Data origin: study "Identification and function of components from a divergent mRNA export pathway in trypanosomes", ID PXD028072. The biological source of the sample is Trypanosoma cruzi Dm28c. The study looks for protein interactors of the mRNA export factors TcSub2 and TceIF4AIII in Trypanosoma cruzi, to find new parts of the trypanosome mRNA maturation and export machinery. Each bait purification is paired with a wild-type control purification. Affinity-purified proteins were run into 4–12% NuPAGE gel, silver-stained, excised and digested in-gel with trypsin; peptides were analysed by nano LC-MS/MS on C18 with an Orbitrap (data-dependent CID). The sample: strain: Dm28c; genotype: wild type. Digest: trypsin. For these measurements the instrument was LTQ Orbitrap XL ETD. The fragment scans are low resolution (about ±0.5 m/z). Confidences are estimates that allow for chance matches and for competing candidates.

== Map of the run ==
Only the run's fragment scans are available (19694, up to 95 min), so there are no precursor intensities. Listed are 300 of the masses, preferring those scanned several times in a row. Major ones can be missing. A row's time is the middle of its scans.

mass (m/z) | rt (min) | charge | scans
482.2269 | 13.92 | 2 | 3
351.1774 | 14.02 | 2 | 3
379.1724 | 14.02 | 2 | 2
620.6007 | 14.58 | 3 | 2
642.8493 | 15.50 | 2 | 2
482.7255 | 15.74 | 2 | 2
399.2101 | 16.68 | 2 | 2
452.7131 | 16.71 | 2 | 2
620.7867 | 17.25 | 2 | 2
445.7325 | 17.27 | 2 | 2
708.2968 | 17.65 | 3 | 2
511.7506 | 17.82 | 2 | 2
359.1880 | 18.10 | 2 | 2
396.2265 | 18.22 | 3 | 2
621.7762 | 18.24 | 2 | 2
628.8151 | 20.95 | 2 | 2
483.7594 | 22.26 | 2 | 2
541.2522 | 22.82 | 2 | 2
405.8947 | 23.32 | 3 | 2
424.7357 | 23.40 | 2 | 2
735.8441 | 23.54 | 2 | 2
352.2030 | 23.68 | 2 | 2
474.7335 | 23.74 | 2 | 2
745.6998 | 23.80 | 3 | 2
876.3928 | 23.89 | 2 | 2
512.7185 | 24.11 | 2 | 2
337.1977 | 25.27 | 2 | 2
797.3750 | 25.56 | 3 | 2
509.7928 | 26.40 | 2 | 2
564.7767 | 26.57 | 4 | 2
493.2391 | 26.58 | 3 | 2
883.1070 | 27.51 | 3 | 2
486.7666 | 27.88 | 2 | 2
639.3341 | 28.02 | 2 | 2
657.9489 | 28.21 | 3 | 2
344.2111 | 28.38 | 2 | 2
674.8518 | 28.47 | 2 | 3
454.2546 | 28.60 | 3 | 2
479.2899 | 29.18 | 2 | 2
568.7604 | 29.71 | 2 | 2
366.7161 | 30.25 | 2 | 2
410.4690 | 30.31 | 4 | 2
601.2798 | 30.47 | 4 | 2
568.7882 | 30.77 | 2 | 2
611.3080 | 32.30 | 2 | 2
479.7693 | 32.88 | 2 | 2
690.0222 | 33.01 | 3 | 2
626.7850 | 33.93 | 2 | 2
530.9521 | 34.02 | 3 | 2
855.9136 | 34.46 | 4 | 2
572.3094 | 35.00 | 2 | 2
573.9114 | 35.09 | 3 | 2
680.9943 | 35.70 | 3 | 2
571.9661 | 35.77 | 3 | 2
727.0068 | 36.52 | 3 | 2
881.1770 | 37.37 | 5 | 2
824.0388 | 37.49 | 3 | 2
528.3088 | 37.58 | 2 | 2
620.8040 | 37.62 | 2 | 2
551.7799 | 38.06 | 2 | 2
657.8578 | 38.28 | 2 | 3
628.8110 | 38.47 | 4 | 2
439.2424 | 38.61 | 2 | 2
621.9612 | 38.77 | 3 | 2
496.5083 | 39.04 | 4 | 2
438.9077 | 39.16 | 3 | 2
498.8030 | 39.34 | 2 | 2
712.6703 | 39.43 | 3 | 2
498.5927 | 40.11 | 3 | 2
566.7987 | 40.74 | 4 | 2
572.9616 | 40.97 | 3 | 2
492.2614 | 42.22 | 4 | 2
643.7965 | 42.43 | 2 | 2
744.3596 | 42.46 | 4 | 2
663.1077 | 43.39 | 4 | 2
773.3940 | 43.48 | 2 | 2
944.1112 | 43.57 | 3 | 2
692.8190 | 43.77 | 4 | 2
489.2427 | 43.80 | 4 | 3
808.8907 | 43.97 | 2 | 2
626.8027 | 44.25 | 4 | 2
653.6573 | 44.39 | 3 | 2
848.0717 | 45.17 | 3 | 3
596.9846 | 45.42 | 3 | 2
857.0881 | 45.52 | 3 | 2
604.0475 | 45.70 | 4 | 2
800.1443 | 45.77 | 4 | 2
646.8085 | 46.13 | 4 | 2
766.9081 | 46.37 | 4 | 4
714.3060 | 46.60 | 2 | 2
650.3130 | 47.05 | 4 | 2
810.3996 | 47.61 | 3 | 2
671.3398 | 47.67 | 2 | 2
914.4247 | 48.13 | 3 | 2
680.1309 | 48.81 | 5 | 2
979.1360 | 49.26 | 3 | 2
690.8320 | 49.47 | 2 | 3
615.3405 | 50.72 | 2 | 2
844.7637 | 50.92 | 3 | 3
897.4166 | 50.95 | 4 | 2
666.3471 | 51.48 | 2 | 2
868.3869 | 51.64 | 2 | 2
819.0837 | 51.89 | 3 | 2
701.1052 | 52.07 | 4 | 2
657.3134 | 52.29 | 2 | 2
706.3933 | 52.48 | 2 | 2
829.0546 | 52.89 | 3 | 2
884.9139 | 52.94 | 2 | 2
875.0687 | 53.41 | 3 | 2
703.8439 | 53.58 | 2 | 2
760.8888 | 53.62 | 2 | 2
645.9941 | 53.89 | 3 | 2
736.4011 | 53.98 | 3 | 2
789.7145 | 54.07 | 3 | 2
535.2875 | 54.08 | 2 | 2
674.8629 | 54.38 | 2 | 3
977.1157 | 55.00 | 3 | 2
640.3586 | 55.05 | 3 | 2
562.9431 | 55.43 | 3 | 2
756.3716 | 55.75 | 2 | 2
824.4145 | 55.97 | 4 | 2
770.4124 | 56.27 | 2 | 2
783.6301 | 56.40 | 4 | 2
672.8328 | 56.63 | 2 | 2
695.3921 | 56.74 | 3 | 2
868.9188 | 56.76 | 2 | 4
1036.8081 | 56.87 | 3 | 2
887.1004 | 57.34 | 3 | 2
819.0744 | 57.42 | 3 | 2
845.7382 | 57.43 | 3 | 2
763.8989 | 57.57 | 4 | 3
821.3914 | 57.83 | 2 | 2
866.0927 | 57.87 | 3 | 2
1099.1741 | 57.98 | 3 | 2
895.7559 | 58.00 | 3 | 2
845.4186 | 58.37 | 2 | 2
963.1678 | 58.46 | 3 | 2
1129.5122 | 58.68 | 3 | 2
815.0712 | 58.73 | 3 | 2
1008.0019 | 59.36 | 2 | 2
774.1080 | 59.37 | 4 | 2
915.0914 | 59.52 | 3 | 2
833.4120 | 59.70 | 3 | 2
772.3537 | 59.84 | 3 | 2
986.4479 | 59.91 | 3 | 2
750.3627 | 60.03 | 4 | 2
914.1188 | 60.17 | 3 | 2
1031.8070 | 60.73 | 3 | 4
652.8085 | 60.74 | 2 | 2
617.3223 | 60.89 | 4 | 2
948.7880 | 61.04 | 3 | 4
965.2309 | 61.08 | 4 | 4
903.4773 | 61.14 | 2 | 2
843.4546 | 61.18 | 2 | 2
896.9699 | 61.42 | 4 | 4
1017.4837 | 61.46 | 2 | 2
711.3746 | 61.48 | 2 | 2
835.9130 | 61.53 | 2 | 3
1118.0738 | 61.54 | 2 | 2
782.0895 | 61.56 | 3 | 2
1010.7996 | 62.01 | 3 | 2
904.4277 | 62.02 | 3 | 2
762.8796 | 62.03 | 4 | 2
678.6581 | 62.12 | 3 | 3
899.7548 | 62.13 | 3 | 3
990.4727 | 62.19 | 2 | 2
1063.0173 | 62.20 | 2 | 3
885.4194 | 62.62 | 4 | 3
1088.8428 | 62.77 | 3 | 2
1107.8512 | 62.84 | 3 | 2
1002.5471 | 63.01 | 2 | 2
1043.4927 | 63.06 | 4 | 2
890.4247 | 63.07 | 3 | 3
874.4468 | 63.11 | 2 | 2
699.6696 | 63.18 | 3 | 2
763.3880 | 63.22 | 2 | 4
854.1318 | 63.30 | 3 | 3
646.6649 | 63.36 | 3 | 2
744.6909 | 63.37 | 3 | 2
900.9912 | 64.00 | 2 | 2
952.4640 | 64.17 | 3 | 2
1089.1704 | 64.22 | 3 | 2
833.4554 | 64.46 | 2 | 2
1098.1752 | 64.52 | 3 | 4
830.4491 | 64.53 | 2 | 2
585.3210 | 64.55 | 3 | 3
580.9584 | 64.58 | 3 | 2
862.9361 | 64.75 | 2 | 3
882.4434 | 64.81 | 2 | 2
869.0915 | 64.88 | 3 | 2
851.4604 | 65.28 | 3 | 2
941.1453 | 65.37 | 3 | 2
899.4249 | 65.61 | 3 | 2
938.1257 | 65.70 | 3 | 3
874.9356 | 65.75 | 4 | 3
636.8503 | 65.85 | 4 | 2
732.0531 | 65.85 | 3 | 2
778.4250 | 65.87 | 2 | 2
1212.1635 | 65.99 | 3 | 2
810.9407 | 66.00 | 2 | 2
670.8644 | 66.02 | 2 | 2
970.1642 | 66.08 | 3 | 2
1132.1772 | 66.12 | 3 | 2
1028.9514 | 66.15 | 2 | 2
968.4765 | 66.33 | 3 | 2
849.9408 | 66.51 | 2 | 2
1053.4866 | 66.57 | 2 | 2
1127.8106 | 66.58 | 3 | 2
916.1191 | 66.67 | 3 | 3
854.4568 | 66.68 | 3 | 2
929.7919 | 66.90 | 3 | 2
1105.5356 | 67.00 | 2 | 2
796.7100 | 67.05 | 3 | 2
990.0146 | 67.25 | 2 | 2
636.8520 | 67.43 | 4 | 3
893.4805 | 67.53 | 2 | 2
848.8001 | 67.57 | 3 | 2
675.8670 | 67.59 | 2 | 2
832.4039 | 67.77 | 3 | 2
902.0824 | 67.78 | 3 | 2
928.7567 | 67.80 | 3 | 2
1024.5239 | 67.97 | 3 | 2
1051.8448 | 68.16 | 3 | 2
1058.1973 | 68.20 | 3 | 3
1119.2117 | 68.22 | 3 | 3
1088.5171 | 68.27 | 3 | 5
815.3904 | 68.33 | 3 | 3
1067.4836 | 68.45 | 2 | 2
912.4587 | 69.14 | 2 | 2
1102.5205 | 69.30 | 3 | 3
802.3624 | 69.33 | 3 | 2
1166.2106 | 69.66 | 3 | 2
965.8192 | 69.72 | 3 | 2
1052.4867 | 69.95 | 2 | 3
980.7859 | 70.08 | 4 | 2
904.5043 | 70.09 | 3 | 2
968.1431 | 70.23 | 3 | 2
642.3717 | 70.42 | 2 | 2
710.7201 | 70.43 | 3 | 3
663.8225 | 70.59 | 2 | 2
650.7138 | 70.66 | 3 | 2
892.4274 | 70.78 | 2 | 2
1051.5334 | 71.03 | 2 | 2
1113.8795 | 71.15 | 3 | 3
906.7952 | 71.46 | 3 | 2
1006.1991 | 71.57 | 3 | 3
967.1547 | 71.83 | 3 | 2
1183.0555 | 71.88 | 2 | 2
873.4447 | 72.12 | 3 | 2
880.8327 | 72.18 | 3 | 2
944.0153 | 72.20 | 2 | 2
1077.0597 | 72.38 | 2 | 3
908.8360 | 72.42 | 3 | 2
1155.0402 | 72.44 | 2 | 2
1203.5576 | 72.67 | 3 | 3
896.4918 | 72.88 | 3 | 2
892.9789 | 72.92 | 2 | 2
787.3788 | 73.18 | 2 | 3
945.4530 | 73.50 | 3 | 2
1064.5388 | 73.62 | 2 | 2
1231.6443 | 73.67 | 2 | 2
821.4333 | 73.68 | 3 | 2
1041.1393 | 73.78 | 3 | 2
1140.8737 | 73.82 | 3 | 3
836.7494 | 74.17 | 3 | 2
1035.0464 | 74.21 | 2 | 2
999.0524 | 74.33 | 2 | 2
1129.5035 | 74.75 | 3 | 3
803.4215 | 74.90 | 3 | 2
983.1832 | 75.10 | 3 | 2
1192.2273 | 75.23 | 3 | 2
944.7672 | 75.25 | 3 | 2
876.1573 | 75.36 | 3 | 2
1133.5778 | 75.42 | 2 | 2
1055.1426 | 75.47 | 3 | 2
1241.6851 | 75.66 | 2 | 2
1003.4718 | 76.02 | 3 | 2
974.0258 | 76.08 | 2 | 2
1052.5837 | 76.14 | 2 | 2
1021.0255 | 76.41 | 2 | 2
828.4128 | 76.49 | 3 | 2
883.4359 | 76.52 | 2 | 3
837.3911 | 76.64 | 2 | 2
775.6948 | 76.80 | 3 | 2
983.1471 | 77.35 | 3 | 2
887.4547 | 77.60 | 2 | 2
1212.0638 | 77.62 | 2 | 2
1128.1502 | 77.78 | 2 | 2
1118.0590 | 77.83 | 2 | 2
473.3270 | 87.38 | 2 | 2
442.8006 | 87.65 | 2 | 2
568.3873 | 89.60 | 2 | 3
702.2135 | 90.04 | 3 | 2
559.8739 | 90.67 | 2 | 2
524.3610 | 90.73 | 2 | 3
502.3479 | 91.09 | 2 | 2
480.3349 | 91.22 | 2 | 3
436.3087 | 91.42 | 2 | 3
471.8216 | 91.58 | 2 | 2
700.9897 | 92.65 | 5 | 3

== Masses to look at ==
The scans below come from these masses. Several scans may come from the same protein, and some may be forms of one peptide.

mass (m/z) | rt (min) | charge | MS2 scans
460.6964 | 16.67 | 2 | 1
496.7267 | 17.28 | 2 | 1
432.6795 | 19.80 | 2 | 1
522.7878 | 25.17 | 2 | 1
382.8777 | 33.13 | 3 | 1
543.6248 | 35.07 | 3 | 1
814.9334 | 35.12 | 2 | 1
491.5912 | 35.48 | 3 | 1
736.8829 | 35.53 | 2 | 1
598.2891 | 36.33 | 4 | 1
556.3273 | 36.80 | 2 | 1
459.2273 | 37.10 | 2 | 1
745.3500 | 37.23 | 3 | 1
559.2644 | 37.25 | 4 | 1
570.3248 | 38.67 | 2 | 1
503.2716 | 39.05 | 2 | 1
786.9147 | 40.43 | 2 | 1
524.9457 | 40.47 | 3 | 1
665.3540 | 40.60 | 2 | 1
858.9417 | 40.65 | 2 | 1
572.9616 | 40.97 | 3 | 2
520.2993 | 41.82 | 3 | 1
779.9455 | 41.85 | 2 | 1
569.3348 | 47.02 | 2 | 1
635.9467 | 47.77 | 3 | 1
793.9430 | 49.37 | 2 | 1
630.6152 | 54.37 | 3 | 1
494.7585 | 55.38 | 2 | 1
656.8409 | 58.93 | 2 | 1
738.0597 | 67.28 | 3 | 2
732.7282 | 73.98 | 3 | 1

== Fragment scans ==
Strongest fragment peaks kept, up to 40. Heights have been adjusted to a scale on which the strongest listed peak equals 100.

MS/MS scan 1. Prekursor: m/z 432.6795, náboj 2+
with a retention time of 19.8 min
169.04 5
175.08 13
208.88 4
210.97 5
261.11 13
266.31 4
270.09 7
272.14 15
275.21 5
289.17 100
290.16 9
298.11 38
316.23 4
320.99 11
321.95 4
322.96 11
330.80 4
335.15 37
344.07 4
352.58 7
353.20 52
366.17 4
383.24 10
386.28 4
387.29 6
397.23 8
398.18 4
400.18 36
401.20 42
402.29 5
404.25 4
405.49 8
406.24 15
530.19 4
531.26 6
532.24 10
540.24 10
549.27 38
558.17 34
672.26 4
Proposed peptide: EGEMENR (probable, 90%)
What each peak is:
- b2-H2O, 169.04
- y1, 175.08
- y2-NH3, 272.14
- y4++, 275.21
- y2, 289.17
- b3-H2O, 298.11
- b3, 316.23
- y4-H2O, 531.26
- y4-NH3, 532.24
- y4, 549.27
- b5-H2O, 558.17
- b6-H2O, 672.26

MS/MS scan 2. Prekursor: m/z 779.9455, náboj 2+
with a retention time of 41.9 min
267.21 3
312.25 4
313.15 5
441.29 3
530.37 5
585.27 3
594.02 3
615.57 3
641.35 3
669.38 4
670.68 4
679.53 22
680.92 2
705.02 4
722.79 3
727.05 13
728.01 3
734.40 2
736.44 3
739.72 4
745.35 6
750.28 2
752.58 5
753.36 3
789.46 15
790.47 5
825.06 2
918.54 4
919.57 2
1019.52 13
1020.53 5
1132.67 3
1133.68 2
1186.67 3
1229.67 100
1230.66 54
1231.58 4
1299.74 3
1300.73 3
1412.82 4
Proposed peptide: NSKPITEPGYVIIK (confident, 99%)
What each peak is:
- b3-H2O, 312.25
- b3-NH3, 313.15
- y11++, 615.57
- b6, 641.35
- y12++, 679.53
- y7, 789.46
- y7 13C, 790.47
- y8, 918.54
- y8 13C, 919.57
- y9, 1019.52
- y9 13C, 1020.53
- y10, 1132.67
- b11, 1186.67
- y11, 1229.67
- y11 13C, 1230.66
- b12, 1299.74
- b12 13C, 1300.73
- b13, 1412.82

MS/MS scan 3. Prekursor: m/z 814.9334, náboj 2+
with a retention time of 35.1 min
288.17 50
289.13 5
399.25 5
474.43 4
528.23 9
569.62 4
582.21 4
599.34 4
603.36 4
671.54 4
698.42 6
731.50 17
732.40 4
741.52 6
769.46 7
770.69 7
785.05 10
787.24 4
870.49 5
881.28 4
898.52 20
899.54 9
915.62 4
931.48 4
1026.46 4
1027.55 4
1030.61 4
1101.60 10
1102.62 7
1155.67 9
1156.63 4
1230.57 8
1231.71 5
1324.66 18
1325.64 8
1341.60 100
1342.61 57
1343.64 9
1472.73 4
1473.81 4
Proposed peptide: RLEEAVAEKEADLR (confident, 99%)
What each peak is:
- y2, 288.17
- b3, 399.25
- y4, 474.43
- b4, 528.23
- b5-NH3, 582.21
- b5, 599.34
- y5, 603.36
- b6, 698.42
- y6, 731.50
- y6 13C, 732.40
- a7, 741.52
- b7, 769.46
- a8, 870.49
- b8, 898.52
- b8 13C, 899.54
- y8, 931.48
- b9, 1026.46
- y9, 1030.61
- y10, 1101.60
- y10 13C, 1102.62
- b10, 1155.67
- b10 13C, 1156.63
- y11, 1230.57
- y11 13C, 1231.71
- b12-NH3, 1324.66
- b12-NH3 13C, 1325.64
- b12, 1341.60
- b12 13C, 1342.61
- y13, 1472.73
- y13 13C, 1473.81

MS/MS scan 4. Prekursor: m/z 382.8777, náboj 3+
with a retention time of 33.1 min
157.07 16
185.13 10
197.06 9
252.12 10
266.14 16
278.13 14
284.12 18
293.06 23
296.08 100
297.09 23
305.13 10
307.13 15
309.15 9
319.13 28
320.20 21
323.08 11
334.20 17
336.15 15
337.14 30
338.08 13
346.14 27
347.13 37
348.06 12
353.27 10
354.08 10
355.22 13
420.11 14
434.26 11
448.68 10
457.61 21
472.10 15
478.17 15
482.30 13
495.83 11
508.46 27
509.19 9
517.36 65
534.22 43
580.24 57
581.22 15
Proposed peptide: LKELENC(cam)LK (probable, 90%)
What each peak is:
- b5++, 307.13
- b3-H2O, 353.27
- y3, 420.11
- y8++, 517.36
- y4, 534.22

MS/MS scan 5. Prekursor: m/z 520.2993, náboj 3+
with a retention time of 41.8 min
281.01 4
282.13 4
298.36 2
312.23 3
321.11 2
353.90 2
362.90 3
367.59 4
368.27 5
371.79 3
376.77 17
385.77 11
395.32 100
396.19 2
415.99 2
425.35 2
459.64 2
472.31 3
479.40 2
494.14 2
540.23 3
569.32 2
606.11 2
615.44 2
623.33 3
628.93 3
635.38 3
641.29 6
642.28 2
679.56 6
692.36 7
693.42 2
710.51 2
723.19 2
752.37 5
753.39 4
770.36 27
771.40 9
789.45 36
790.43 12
The same neutral mass as scan 2, in a different charge state and at about the same time. The peaks in common include that scan's b6, y7 and y12++.
Proposed peptide: NSKPITEPGYVIIK (confident, 99%)
What each peak is:
- b7-H2O++, 376.77
- b7++, 385.77
- y7++, 395.32
- y4, 472.31
- b5, 540.23
- b6-H2O, 623.33
- y5, 635.38
- b6, 641.29
- b6 13C, 642.28
- y12++, 679.56
- y6, 692.36
- y6 13C, 693.42
- b7-H2O, 752.37
- b7, 770.36
- b7 13C, 771.40
- y7, 789.45
- y7 13C, 790.43

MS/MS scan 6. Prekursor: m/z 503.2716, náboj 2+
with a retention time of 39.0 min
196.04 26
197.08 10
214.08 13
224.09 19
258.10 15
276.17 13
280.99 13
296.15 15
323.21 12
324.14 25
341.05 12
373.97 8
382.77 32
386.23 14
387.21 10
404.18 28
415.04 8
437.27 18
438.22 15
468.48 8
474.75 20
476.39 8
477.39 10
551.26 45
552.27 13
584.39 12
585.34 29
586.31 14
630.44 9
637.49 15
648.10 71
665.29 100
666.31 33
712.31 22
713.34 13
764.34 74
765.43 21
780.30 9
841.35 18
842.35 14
Proposed peptide: QLVNFQEK (confident, 99%)
What each peak is:
- a2, 214.08
- b2-H2O, 224.09
- y2-H2O, 258.10
- y2, 276.17
- b3-H2O, 323.21
- b3-NH3, 324.14
- b3, 341.05
- y6++, 382.77
- y3-H2O, 386.23
- y3, 404.18
- b4-H2O, 437.27
- y4, 551.26
- y4 13C, 552.27
- b5-H2O, 584.39
- b5-NH3, 585.34
- b5-NH3 13C, 586.31
- y5, 665.29
- y5 13C, 666.31
- b6-H2O, 712.31
- y6, 764.34
- y6 13C, 765.43
- b7-H2O, 841.35

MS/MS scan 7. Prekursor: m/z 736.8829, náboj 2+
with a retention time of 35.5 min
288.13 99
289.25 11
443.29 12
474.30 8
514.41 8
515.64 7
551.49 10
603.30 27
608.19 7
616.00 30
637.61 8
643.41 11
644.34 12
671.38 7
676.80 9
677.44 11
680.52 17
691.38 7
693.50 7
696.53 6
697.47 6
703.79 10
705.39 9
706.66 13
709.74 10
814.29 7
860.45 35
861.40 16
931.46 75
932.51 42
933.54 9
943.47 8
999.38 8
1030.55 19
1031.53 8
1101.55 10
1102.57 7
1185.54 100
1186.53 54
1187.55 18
Relative to scan 3, this peptide measures about 156.10 Da lighter. The peaks in common include that scan's y2, y4, y5, y8, y9 and y10. Shifted by that mass: that scan's b5 to 443.29 (b4 here), b10 to 999.38 (b9 here), b12 to 1185.54 (b11 here).
Proposed peptide: LEEAVAEKEADLR (confident, 99%)
What each peak is:
- y2, 288.13
- b4, 443.29
- y4, 474.30
- y10++, 551.49
- y5, 603.30
- y11++, 616.00
- y12-H2O++, 671.38
- y12++, 680.52
- y7, 860.45
- y7 13C, 861.40
- y8, 931.46
- y8 13C, 932.51
- b9, 999.38
- y9, 1030.55
- y9 13C, 1031.53
- y10, 1101.55
- y10 13C, 1102.57
- b11, 1185.54
- b11 13C, 1186.53

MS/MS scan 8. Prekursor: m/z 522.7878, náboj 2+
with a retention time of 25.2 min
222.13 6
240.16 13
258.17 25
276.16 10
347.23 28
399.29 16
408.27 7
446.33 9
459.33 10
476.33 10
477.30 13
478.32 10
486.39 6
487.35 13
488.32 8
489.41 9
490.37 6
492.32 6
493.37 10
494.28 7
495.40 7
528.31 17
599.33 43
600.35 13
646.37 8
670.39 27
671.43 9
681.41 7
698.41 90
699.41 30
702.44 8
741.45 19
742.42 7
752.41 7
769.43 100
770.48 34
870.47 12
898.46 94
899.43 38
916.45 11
Compared with scan 3, this peptide measures about 584.29 Da lighter. The peaks in common include scan 3's b3, b4, b5, b6, b7 and b8. Moved by the same mass: scan 3's y8 to 347.23 (y3 here), y9 to 446.33 (y4 here), y11 to 646.37 (y6 here).
Proposed peptide: RLEEAVAEK (confident, 99%)
What each peak is:
- y2-H2O, 258.17
- y2, 276.16
- y3, 347.23
- b3, 399.29
- y4, 446.33
- b4, 528.31
- b5, 599.33
- b5 13C, 600.35
- y6, 646.37
- a6, 670.39
- b6-NH3, 681.41
- b6, 698.41
- b6 13C, 699.41
- a7, 741.45
- b7-NH3, 752.41
- b7, 769.43
- b7 13C, 770.48
- y8-H2O or a8, 870.47
- b8, 898.46
- b8 13C, 899.43

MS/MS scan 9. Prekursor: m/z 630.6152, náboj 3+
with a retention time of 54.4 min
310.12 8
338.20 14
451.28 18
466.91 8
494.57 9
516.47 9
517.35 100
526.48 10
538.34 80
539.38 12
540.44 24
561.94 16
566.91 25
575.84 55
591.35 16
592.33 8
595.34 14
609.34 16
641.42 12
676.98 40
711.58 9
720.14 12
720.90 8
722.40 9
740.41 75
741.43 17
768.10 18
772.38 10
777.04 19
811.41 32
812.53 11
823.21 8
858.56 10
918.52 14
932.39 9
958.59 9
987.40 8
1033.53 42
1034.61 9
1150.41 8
Proposed peptide: EYHVGDAC(cam)FAMASLYR (confident, 99%)
What each peak is:
- y2, 338.20
- y3, 451.28
- b8++, 466.91
- y4, 538.34
- y4 13C, 539.38
- b9++, 540.44
- b10-H2O++, 566.91
- b10++, 575.84
- y5-H2O, 591.35
- y10++, 595.34
- y5, 609.34
- b11++, 641.42
- b12++, 676.98
- b13-H2O++, 711.58
- b13++, 720.14
- y6, 740.41
- y6 13C, 741.43
- b14-H2O++, 768.10
- b7, 772.38
- b14++, 777.04
- y7, 811.41
- y7 13C, 812.53
- b15++, 858.56
- b8, 932.39
- y8, 958.59
- b10, 1150.41

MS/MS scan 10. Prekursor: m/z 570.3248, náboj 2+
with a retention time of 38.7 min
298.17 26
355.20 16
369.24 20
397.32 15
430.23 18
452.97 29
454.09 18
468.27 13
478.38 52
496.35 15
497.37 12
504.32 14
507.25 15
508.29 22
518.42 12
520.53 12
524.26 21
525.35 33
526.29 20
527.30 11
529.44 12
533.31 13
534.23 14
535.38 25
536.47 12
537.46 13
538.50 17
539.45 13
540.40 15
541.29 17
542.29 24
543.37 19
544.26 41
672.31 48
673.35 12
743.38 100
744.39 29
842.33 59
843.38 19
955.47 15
Proposed peptide: LAIVAQNPGT(fo)K (probable, 85%)
What each peak is:
- b3, 298.17
- a4, 369.24
- b4, 397.32
- y4, 430.23
- b5, 468.27
- y9++, 478.38
- y5, 544.26
- y6, 672.31
- y6 13C, 673.35
- y7, 743.38
- y7 13C, 744.39
- y8, 842.33
- y8 13C, 843.38
- y9, 955.47

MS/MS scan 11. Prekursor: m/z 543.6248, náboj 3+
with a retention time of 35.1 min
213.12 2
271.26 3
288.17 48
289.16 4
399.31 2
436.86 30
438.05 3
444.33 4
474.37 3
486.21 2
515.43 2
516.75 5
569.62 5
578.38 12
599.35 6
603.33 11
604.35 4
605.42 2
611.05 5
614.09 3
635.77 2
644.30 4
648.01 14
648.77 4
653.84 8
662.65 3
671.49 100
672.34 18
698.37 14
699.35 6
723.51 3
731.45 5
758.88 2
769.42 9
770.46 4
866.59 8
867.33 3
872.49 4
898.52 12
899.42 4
The same neutral mass as scan 3, at another charge and at about the same time. Shared peaks include that scan's b5, b6, b7, b8, y2, y4, y5 and y6.
Proposed peptide: RLEEAVAEKEADLR (confident, 99%)
What each peak is:
- y2-NH3, 271.26
- y2, 288.17
- b3, 399.31
- y4, 474.37
- b10++, 578.38
- b5, 599.35
- y5, 603.33
- y5 13C, 604.35
- b12++, 671.49
- b6, 698.37
- b6 13C, 699.35
- y6, 731.45
- b7, 769.42
- b7 13C, 770.46
- b8, 898.52
- b8 13C, 899.42

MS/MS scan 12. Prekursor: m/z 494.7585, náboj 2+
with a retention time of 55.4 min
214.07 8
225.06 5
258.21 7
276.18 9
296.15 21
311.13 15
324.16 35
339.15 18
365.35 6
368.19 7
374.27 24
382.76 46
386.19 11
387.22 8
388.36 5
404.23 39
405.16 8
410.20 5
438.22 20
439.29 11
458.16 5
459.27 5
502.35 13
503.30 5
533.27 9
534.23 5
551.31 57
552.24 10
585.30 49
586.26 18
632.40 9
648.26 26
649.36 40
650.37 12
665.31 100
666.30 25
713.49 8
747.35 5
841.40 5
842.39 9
Relative to scan 6, the neutral mass is about 17.03 Da lighter. Shared peaks include that scan's y2, y3, y4, y5 and y6++. Shifted by that mass: that scan's b3 to 324.16.
Proposed peptide: (pyro)-QLVNFQEK (confident, 99%)
What each peak is:
- b2, 225.06
- y2-H2O, 258.21
- y2, 276.18
- a3, 296.15
- b3, 324.16
- y6++, 382.76
- y3-H2O, 386.19
- y3, 404.23
- y3 13C, 405.16
- a4, 410.20
- b4, 438.22
- y4-H2O, 533.27
- y4, 551.31
- y4 13C, 552.24
- b5, 585.30
- b5 13C, 586.26
- y5-NH3, 648.26
- y5, 665.31
- y5 13C, 666.30
- b6, 713.49
- y6-NH3, 747.35
- b7, 842.39

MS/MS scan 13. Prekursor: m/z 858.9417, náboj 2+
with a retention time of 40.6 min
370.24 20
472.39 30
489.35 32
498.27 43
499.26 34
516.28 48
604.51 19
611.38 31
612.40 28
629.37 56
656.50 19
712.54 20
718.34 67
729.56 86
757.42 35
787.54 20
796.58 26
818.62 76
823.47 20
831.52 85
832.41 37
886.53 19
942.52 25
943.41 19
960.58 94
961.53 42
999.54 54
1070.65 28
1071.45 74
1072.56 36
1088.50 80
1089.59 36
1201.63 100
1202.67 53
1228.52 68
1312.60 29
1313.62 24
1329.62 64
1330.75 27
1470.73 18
Proposed peptide: SGDKQLQELNDQLTK (confident, 99%)
What each peak is:
- b4-H2O, 370.24
- y4, 489.35
- b5-H2O, 498.27
- b5, 516.28
- y5, 604.51
- b6-H2O, 611.38
- b6, 629.37
- y11-H2O++, 656.50
- y6, 718.34
- y12++, 729.56
- b7, 757.42
- y7, 831.52
- y7 13C, 832.41
- b8, 886.53
- y8-H2O, 942.52
- y8-H2O 13C, 943.41
- y8, 960.58
- y8 13C, 961.53
- b9, 999.54
- y9-H2O, 1070.65
- y9, 1088.50
- y9 13C, 1089.59
- y10, 1201.63
- y10 13C, 1202.67
- b11, 1228.52
- y11, 1329.62
- y11 13C, 1330.75

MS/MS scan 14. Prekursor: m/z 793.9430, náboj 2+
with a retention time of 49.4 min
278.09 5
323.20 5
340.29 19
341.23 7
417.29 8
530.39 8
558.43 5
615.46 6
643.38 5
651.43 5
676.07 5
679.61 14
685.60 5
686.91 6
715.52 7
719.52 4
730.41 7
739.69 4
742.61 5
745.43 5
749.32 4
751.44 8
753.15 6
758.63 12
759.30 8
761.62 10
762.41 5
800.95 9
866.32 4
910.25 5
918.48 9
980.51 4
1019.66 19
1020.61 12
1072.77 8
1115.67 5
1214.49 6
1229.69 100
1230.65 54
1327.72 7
Compared with scan 2, the neutral mass is about 27.99 Da heavier. The peaks in common include that scan's y8, y9, y11, y11++ and y12++. Moved by the same mass: scan 2's b11 to 1214.49, b12 to 1327.72.
Proposed peptide: (fo)-NSKPITEPGYVIIK (likely, 65%); or NS(fo)KPITEPGYVIIK (unlikely, 20%)
What each peak is under the best match:
- b3-H2O, 340.29
- y11++, 615.46
- b6-H2O, 651.43
- y12++, 679.61
- y8, 918.48
- y9, 1019.66
- y9 13C, 1020.61
- b11, 1214.49
- y11, 1229.69
- y11 13C, 1230.65
- b12, 1327.72

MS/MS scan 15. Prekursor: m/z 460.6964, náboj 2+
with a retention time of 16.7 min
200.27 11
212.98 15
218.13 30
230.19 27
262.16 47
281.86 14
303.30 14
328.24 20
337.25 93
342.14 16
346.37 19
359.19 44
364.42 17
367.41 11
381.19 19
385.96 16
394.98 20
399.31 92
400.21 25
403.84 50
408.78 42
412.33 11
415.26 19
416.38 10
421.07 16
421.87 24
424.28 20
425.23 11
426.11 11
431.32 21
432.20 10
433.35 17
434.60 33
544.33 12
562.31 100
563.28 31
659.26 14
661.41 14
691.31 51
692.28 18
Proposed peptide: NDEYHSR (confident, 99%)
What each peak is:
- b2, 230.19
- y2, 262.16
- y4++, 281.86
- b3-NH3, 342.14
- y5++, 346.37
- b3, 359.19
- y3, 399.31
- y3 13C, 400.21
- y6++, 403.84
- y4-H2O, 544.33
- y4, 562.31
- y4 13C, 563.28
- b5, 659.26
- y5, 691.31
- y5 13C, 692.28

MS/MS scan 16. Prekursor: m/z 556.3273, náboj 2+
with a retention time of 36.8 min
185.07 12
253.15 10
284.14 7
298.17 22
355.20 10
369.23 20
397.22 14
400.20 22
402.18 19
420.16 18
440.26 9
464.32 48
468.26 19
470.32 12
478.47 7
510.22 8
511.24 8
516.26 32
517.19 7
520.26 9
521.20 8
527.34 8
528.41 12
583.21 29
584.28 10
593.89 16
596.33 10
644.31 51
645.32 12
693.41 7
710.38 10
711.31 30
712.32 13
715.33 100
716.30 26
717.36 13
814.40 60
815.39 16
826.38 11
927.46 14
Relative to scan 10, the neutral mass is about 27.99 Da lighter. The peaks in common include scan 10's b3, b4 and b5. Shifted by that mass: that scan's y4 to 402.18, y5 to 516.26, y6 to 644.31, y7 to 715.33, y8 to 814.40.
Proposed peptide: LAIVAQNPGTK (confident, 99%)
What each peak is:
- b2, 185.07
- b3, 298.17
- a4, 369.23
- b4, 397.22
- y4, 402.18
- a5, 440.26
- y9++, 464.32
- b5, 468.26
- y5, 516.26
- y5 13C, 517.19
- b6, 596.33
- y6, 644.31
- y6 13C, 645.32
- b7-NH3, 693.41
- b7, 710.38
- y7, 715.33
- y7 13C, 716.30
- y8, 814.40
- y8 13C, 815.39
- y9, 927.46

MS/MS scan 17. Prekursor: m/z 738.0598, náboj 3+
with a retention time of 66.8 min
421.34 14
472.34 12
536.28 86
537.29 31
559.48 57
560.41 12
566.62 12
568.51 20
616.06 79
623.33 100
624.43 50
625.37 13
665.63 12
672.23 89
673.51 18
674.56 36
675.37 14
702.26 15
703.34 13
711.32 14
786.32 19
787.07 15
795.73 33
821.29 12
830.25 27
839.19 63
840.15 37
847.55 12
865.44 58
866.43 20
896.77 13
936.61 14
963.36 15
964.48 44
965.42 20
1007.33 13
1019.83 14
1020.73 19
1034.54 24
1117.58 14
Proposed peptide: TVVADGAHLAVTIVELSDVM(ox)R (probable, 90%)
What each peak is:
- y3, 421.34
- y4, 536.28
- y4 13C, 537.29
- b12-H2O++, 559.48
- b12++, 568.51
- b13-H2O++, 616.06
- y5, 623.33
- y5 13C, 624.43
- b14++, 674.56
- b16++, 795.73
- b17++, 839.19
- y7, 865.44
- y7 13C, 866.43
- b18++, 896.77
- y8, 964.48
- y8 13C, 965.42
- b20++, 1019.83
- b11, 1034.54
- b12-H2O, 1117.58

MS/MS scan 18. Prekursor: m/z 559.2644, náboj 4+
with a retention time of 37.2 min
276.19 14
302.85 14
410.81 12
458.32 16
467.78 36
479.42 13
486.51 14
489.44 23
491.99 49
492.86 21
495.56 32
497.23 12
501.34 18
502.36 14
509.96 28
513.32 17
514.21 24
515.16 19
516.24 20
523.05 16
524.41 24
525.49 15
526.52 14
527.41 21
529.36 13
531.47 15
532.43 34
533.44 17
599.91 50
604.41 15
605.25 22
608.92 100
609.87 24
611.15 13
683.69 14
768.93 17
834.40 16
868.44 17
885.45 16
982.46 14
Proposed peptide: HSIEHFSYSQPSTQLSEEK (probable, 90%)
What each peak is:
- y2, 276.19
- b5++, 302.85
- b12+++, 467.78
- y4, 491.99
- y4 13C, 492.86
- y9++, 509.96
- b10-H2O++, 599.91
- b5, 604.41
- y5, 605.25
- b10++, 608.92
- y7, 834.40

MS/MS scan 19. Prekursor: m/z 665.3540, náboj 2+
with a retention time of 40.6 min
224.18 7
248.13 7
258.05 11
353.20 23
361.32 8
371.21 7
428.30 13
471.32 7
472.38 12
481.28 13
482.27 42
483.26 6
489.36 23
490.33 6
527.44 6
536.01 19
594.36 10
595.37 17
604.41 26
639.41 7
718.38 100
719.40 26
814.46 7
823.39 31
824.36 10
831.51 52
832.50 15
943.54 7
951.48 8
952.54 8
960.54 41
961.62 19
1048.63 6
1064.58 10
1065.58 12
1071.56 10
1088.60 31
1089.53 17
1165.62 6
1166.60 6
Compared with scan 13, the neutral mass is about 387.18 Da lighter. Recurring here: scan 13's y4, y5, y6, y7, y8 and y9.
Proposed peptide: QLQELNDQLTK (confident, 99%)
What each peak is:
- b2-H2O, 224.18
- y2, 248.13
- b3-NH3, 353.20
- y3, 361.32
- b4-H2O, 481.28
- b4-NH3, 482.27
- b4-NH3 13C, 483.26
- y4, 489.36
- y4 13C, 490.33
- y9-H2O++, 536.01
- b5-H2O, 594.36
- b5-NH3, 595.37
- y5, 604.41
- y6, 718.38
- y6 13C, 719.40
- y7-NH3, 814.46
- b7-H2O, 823.39
- b7-H2O 13C, 824.36
- y7, 831.51
- y7 13C, 832.50
- y8-NH3, 943.54
- b8-H2O, 951.48
- y8, 960.54
- y8 13C, 961.62
- b9-H2O, 1064.58
- b9-NH3, 1065.58
- y9-NH3, 1071.56
- y9, 1088.60
- y9 13C, 1089.53
- b10-H2O, 1165.62
- b10-NH3, 1166.60

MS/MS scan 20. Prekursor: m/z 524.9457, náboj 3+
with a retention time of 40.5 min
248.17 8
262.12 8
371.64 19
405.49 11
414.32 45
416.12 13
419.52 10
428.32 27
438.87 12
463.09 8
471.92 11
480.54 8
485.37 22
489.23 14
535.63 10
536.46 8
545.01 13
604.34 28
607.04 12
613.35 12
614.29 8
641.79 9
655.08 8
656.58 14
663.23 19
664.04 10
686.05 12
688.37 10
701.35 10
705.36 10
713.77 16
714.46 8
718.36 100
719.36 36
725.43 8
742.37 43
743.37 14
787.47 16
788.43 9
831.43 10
Relative to scan 13, this peptide measures about 144.05 Da lighter. The peaks in common include that scan's y4, y5, y6 and y7. Moved by the same mass: that scan's b7 to 613.35 (b5 here), b8 to 742.37 (b6 here).
Proposed peptide: DKQLQELNDQLTK (confident, 99%)
What each peak is:
- y2, 248.17
- b6++, 371.64
- b7++, 428.32
- b4 or b8++, 485.37
- y4, 489.23
- y9++, 545.01
- y5, 604.34
- b10++, 607.04
- b5, 613.35
- y6-NH3, 701.35
- b12++, 713.77
- y6, 718.36
- y6 13C, 719.36
- b6, 742.37
- b6 13C, 743.37
- y7, 831.43

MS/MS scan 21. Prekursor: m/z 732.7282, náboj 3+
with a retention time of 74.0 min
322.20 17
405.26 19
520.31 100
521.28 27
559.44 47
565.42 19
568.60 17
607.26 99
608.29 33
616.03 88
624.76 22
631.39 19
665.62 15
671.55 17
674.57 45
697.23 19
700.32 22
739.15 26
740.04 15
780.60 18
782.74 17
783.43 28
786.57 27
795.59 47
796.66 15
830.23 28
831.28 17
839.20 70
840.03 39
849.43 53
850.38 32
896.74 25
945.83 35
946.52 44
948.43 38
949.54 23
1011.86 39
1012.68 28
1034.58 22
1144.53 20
Compared with scan 17, this peptide measures about 15.99 Da lighter. Shared peaks include scan 17's b11, b12++, b14++, b16++, b17++ and b18++. Moved by the same mass, divided by the ion's charge: scan 17's b20++ to 1011.86, y3 to 405.26, y4 to 520.31, y5 to 607.26, y7 to 849.43.
Proposed peptide: TVVADGAHLAVTIVELSDVMR (confident, 99%)
What each peak is:
- y3, 405.26
- y4, 520.31
- y4 13C, 521.28
- b12-H2O++, 559.44
- b12++, 568.60
- y5, 607.26
- y5 13C, 608.29
- b13-H2O++, 616.03
- b13++, 624.76
- y11++, 631.39
- b14-H2O++, 665.62
- b14++, 674.57
- b15++, 739.15
- b16-H2O++, 786.57
- b16++, 795.59
- b17-H2O++, 830.23
- b17++, 839.20
- y7, 849.43
- y7 13C, 850.38
- b18++, 896.74
- b19++, 945.83
- y8, 948.43
- y8 13C, 949.54
- b20++, 1011.86
- b11, 1034.58

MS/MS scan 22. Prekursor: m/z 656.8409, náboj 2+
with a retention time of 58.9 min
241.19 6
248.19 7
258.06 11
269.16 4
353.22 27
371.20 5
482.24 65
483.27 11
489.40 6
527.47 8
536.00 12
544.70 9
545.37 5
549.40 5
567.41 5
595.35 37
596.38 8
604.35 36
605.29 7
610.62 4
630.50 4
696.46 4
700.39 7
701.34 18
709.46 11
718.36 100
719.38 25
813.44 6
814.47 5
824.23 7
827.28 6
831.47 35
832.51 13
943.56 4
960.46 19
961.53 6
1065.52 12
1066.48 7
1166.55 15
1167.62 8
Against scan 19, the neutral mass is about 17.03 Da lighter. The peaks in common include that scan's y2, y4, y5, y6, y7 and y8.
Proposed peptide: (pyro)-QLQELNDQLTK (confident, 99%)
What each peak is:
- y2, 248.19
- b3, 353.22
- b4, 482.24
- b4 13C, 483.27
- y4, 489.40
- y9-H2O++, 536.00
- y9++, 544.70
- a5, 567.41
- b5, 595.35
- b5 13C, 596.38
- y5, 604.35
- y5 13C, 605.29
- y6-H2O, 700.39
- y6-NH3, 701.34
- b6, 709.46
- y6, 718.36
- y6 13C, 719.38
- y7-H2O, 813.44
- y7, 831.47
- y7 13C, 832.51
- y8-NH3, 943.56
- y8, 960.46
- y8 13C, 961.53
- b9, 1065.52
- b9 13C, 1066.48
- b10, 1166.55
- b10 13C, 1167.62

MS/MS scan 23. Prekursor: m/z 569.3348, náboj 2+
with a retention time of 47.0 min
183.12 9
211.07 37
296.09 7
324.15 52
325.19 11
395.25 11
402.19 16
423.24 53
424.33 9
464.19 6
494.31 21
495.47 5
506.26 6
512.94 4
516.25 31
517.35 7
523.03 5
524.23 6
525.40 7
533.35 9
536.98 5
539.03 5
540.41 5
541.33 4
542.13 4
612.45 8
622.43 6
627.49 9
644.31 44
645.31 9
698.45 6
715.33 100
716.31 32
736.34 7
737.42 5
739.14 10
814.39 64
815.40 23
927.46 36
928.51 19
Against scan 16, this peptide measures about 26.01 Da heavier. Shared peaks include that scan's y4, y5, y6, y7, y8, y9 and y9++. Shifted by that mass: scan 16's b2 to 211.07, b3 to 324.15, b4 to 423.24, b5 to 494.31, b6 to 622.43.
Proposed peptide: (+26)-LAIVAQNPGTK (likely, 80%)
What each peak is:
- a2, 183.12
- b2, 211.07
- a3, 296.09
- b3, 324.15
- a4, 395.25
- y4, 402.19
- b4, 423.24
- b4 13C, 424.33
- y9++, 464.19
- b5, 494.31
- b5 13C, 495.47
- y5, 516.25
- y5 13C, 517.35
- b6, 622.43
- y6, 644.31
- y6 13C, 645.31
- y7-NH3, 698.45
- y7, 715.33
- y7 13C, 716.31
- b7, 736.34
- y8, 814.39
- y9, 927.46
- y9 13C, 928.51

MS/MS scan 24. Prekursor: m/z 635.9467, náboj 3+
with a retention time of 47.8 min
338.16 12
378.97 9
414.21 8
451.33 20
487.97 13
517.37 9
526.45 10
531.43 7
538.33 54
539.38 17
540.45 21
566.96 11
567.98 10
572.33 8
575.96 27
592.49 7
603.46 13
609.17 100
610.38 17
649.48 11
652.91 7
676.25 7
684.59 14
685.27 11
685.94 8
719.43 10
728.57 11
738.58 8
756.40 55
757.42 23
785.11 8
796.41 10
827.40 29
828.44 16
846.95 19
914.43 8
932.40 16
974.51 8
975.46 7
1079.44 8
Compared with scan 9, this peptide measures about 15.99 Da heavier. Shared peaks include that scan's b8, b9++, b10++, y2, y3, y4 and y5. Shifted by that mass, divided by the ion's charge: scan 9's b11++ to 649.48, b13++ to 728.57, b14++ to 785.11, y6 to 756.40, y7 to 827.40.
Proposed peptide: EYHVGDAC(cam)FAM(ox)ASLYR (confident, 99%)
What each peak is:
- y2, 338.16
- y6++, 378.97
- y7++, 414.21
- y3, 451.33
- y8++, 487.97
- b9-H2O++, 531.43
- y4, 538.33
- y4 13C, 539.38
- b9++, 540.45
- b10-H2O++, 566.96
- b10++, 575.96
- y10++, 603.46
- y5, 609.17
- b11++, 649.48
- b13-H2O++, 719.43
- b13++, 728.57
- y6, 756.40
- y6 13C, 757.42
- b14++, 785.11
- y7, 827.40
- y7 13C, 828.44
- b8, 932.40
- y8, 974.51
- b9, 1079.44

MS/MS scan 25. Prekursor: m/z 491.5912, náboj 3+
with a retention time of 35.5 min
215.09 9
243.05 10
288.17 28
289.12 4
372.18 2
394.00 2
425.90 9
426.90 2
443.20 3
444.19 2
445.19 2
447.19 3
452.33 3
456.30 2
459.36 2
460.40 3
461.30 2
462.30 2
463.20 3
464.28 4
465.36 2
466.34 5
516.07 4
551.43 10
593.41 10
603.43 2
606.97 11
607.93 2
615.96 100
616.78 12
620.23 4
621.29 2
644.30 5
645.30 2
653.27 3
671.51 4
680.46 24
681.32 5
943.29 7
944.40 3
Same neutral mass as scan 7, in a different charge state and at about the same time. Shared peaks include that scan's b4, y2, y5, y10++, y11++ and y12++.
Proposed peptide: LEEAVAEKEADLR (confident, 99%)
What each peak is:
- a2, 215.09
- b2, 243.05
- y2, 288.17
- b3, 372.18
- b4, 443.20
- y4-H2O, 456.30
- y8++, 466.34
- y10++, 551.43
- b11++, 593.41
- y5, 603.43
- y11-H2O++, 606.97
- y11++, 615.96
- y12++, 680.46

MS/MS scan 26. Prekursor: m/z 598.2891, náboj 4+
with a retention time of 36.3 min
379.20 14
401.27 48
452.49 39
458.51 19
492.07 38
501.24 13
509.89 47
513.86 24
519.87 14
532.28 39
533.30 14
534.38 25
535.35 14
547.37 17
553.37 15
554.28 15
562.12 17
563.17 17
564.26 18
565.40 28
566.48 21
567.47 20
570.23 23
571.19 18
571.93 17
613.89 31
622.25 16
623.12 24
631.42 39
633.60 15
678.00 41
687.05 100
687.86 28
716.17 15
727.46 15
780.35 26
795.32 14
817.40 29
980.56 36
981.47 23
Proposed peptide: unidentified

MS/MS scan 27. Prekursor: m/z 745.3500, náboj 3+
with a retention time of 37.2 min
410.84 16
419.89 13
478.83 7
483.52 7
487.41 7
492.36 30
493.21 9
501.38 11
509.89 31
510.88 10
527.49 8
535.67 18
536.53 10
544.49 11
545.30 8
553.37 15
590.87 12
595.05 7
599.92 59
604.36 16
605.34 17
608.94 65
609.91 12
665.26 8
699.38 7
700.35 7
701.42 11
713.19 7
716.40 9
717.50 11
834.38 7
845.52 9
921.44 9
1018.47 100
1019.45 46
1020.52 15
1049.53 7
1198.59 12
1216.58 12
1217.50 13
The same neutral mass as scan 18, at another charge and at about the same time. The peaks in common include scan 18's b5, b10++, y4, y5, y7 and y9++.
Proposed peptide: HSIEHFSYSQPSTQLSEEK (confident, 99%)
What each peak is:
- b7++, 419.89
- y4, 492.36
- y4 13C, 493.21
- y9++, 509.89
- b10-H2O++, 599.92
- b5, 604.36
- y5, 605.34
- b10++, 608.94
- y6-NH3, 716.40
- y7, 834.38
- y8, 921.44
- y9, 1018.47
- y9 13C, 1019.45
- b10-H2O, 1198.59
- b10, 1216.58

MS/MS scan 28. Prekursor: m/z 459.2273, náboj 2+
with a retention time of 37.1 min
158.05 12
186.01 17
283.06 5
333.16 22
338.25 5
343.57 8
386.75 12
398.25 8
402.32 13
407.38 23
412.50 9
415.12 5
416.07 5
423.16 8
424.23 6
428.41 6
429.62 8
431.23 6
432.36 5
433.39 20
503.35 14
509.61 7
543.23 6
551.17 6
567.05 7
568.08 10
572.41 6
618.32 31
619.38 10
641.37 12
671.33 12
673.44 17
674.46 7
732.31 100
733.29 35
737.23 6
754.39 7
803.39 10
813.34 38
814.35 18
Proposed peptide: NANDGLWK (confident, 99%)
What each peak is:
- a2, 158.05
- b2, 186.01
- b3-NH3, 283.06
- y2, 333.16
- b4-NH3, 398.25
- y7++, 402.32
- b4, 415.12
- y4, 503.35
- y5, 618.32
- y5 13C, 619.38
- y6, 732.31
- y6 13C, 733.29
- b7-NH3, 754.39
- y7, 803.39

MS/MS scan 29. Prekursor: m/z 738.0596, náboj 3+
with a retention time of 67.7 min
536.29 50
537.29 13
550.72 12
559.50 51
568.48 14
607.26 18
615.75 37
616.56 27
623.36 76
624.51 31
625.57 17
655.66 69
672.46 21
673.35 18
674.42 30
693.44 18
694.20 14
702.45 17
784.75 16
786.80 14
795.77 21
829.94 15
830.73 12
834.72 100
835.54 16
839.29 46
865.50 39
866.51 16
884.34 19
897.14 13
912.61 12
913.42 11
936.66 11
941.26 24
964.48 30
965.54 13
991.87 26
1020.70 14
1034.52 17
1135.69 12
Same precursor as scan 17. The peaks in common include scan 17's b12++, b14++, b16++, b17++, y4, y5, y7 and y8.
Proposed peptide: TVVADGAHLAVTIVELSDVM(ox)R (probable, 90%)
What each peak is:
- y4, 536.29
- y4 13C, 537.29
- b12-H2O++, 559.50
- b12++, 568.48
- y5, 623.36
- y5 13C, 624.51
- b14++, 674.42
- b16++, 795.77
- b17-H2O++, 829.94
- b17++, 839.29
- y7, 865.50
- y7 13C, 866.51
- y17-H2O++, 912.61
- y8, 964.48
- y8 13C, 965.54
- b11, 1034.52
- b12, 1135.69

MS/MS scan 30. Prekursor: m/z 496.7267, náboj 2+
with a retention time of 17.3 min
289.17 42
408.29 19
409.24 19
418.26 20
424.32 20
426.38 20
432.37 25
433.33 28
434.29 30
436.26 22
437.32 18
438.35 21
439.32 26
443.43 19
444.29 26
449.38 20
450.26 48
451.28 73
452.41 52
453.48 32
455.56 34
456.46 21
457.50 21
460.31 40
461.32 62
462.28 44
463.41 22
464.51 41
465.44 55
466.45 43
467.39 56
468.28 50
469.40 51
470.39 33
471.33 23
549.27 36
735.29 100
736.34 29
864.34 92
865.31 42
Against scan 1, the neutral mass is about 128.09 Da heavier. Recurring here: scan 1's y2 and y4. Moved by the same mass: scan 1's b3 to 444.29 (b4 here).
Proposed peptide: KEGEMENR (confident, 99%)
What each peak is:
- y2, 289.17
- y3, 418.26
- b4, 444.29
- y4, 549.27
- y6, 735.29
- y6 13C, 736.34
- y7, 864.34
- y7 13C, 865.31

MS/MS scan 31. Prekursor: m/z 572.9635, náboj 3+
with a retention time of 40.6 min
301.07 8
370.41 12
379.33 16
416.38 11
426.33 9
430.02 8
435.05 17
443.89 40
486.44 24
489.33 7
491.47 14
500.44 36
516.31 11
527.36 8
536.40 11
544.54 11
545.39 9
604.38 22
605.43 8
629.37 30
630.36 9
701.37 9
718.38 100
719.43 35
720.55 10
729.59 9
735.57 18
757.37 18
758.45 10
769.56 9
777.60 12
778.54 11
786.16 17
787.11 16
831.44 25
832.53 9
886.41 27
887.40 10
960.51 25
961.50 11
The same neutral mass as scan 13, at another charge and at about the same time. The peaks in common include scan 13's b7, b8, y4, y5, y6, y7, y8 and y12++.
Proposed peptide: SGDKQLQELNDQLTK (confident, 99%)
What each peak is:
- b7++, 379.33
- y7++, 416.38
- b8++, 443.89
- y4, 489.33
- b9-H2O++, 491.47
- b9++, 500.44
- b5, 516.31
- y5, 604.38
- y5 13C, 605.43
- b6, 629.37
- b6 13C, 630.36
- y6-NH3, 701.37
- y6, 718.38
- y6 13C, 719.43
- y12++, 729.59
- b13++, 735.57
- b7, 757.37
- b7 13C, 758.45
- b14++, 786.16
- y7, 831.44
- y7 13C, 832.53
- b8, 886.41
- b8 13C, 887.40
- y8, 960.51
- y8 13C, 961.50

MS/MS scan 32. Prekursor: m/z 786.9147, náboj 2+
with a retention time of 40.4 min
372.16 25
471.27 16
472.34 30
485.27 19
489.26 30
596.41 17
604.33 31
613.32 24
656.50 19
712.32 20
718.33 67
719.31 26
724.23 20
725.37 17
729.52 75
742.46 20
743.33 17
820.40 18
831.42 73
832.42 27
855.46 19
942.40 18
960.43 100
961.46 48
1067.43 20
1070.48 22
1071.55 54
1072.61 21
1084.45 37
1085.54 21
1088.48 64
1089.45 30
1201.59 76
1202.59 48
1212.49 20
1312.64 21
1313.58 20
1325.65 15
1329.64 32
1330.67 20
The same neutral mass as scan 20, in a different charge state and at about the same time. The peaks in common include scan 20's b5, b6, y4, y5, y6 and y7.
Proposed peptide: DKQLQELNDQLTK (confident, 99%)
What each peak is:
- b3, 372.16
- y4-H2O, 471.27
- b4, 485.27
- y4, 489.26
- y5, 604.33
- b5, 613.32
- y11-H2O++, 656.50
- y6, 718.33
- y6 13C, 719.31
- b6-H2O, 724.23
- y12++, 729.52
- b6, 742.46
- y7, 831.42
- y7 13C, 832.42
- b7, 855.46
- y8-H2O, 942.40
- y8, 960.43
- y8 13C, 961.46
- b9-NH3, 1067.43
- y9-H2O, 1070.48
- b9, 1084.45
- b9 13C, 1085.54
- y9, 1088.48
- y9 13C, 1089.45
- y10, 1201.59
- y10 13C, 1202.59
- b10, 1212.49
- y11-NH3, 1312.64
- y11-NH3 13C, 1313.58
- b11, 1325.65
- y11, 1329.64
- y11 13C, 1330.67

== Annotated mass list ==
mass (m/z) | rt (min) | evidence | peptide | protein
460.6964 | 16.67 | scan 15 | NDEYHSR | C2 domain-containing protein (V5B4V3)
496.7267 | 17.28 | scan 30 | KEGEMENR | C2 domain-containing protein (V5B4V3)
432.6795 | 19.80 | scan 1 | EGEMENR | C2 domain-containing protein (V5B4V3)
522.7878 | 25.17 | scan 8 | RLEEAVAEK | C2 domain-containing protein (V5B4V3)
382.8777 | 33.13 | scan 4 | LKELENC(cam)LK | C2 domain-containing protein (V5B4V3)
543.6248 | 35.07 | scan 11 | RLEEAVAEKEADLR | C2 domain-containing protein (V5B4V3)
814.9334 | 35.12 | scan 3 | RLEEAVAEKEADLR | C2 domain-containing protein (V5B4V3)
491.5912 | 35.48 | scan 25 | LEEAVAEKEADLR | C2 domain-containing protein (V5B4V3)
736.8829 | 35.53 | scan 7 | LEEAVAEKEADLR | C2 domain-containing protein (V5B4V3)
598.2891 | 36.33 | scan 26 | unlabelled | -
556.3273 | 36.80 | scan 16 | LAIVAQNPGTK | C2 domain-containing protein (V5B4V3)
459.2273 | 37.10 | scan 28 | NANDGLWK | C2 domain-containing protein (V5B4V3)
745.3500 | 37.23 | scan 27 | HSIEHFSYSQPSTQLSEEK | C2 domain-containing protein (V5B4V3)
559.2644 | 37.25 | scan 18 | HSIEHFSYSQPSTQLSEEK | C2 domain-containing protein (V5B4V3)
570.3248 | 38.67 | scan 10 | LAIVAQNPGT(fo)K | C2 domain-containing protein (V5B4V3)
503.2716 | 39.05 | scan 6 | QLVNFQEK | C2 domain-containing protein (V5B4V3)
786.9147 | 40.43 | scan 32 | DKQLQELNDQLTK | C2 domain-containing protein (V5B4V3)
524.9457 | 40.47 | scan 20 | DKQLQELNDQLTK | C2 domain-containing protein (V5B4V3)
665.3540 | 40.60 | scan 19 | QLQELNDQLTK | C2 domain-containing protein (V5B4V3)
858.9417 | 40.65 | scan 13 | SGDKQLQELNDQLTK | C2 domain-containing protein (V5B4V3)
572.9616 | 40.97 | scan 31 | SGDKQLQELNDQLTK | C2 domain-containing protein (V5B4V3)
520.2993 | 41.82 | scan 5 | NSKPITEPGYVIIK | C2 domain-containing protein (V5B4V3)
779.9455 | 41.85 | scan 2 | NSKPITEPGYVIIK | C2 domain-containing protein (V5B4V3)
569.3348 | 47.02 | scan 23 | (+26)-LAIVAQNPGTK (uncertain) | C2 domain-containing protein (V5B4V3), if the peptide is right
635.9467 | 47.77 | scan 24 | EYHVGDAC(cam)FAM(ox)ASLYR | C2 domain-containing protein (V5B4V3)
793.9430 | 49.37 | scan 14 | (fo)-NSKPITEPGYVIIK (site uncertain) | C2 domain-containing protein (V5B4V3)
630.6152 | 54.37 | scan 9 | EYHVGDAC(cam)FAMASLYR | C2 domain-containing protein (V5B4V3)
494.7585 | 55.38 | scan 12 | (pyro)-QLVNFQEK | C2 domain-containing protein (V5B4V3)
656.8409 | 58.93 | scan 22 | (pyro)-QLQELNDQLTK | C2 domain-containing protein (V5B4V3)
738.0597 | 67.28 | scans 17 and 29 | TVVADGAHLAVTIVELSDVM(ox)R | C2 domain-containing protein (V5B4V3)
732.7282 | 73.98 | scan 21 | TVVADGAHLAVTIVELSDVMR | C2 domain-containing protein (V5B4V3)

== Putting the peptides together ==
- Scans 1, 2, 3, 4, 5, 6, 7, 8, 9, 10, 11, 12, 13, 14, 15, 16, 17, 18, 19, 20, 21, 22, 24, 25, 27, 28, 29, 30, 31 and 32: 17 peptides of C2 domain-containing protein (TCDM_11424, V5B4V3). These scans cover residues 628-643, 650-657, 660-673, 678-692, 695-710, 734-752, 755-789, 840-855 and 862-872 of its 934 residues. Scan 23 may belong here too.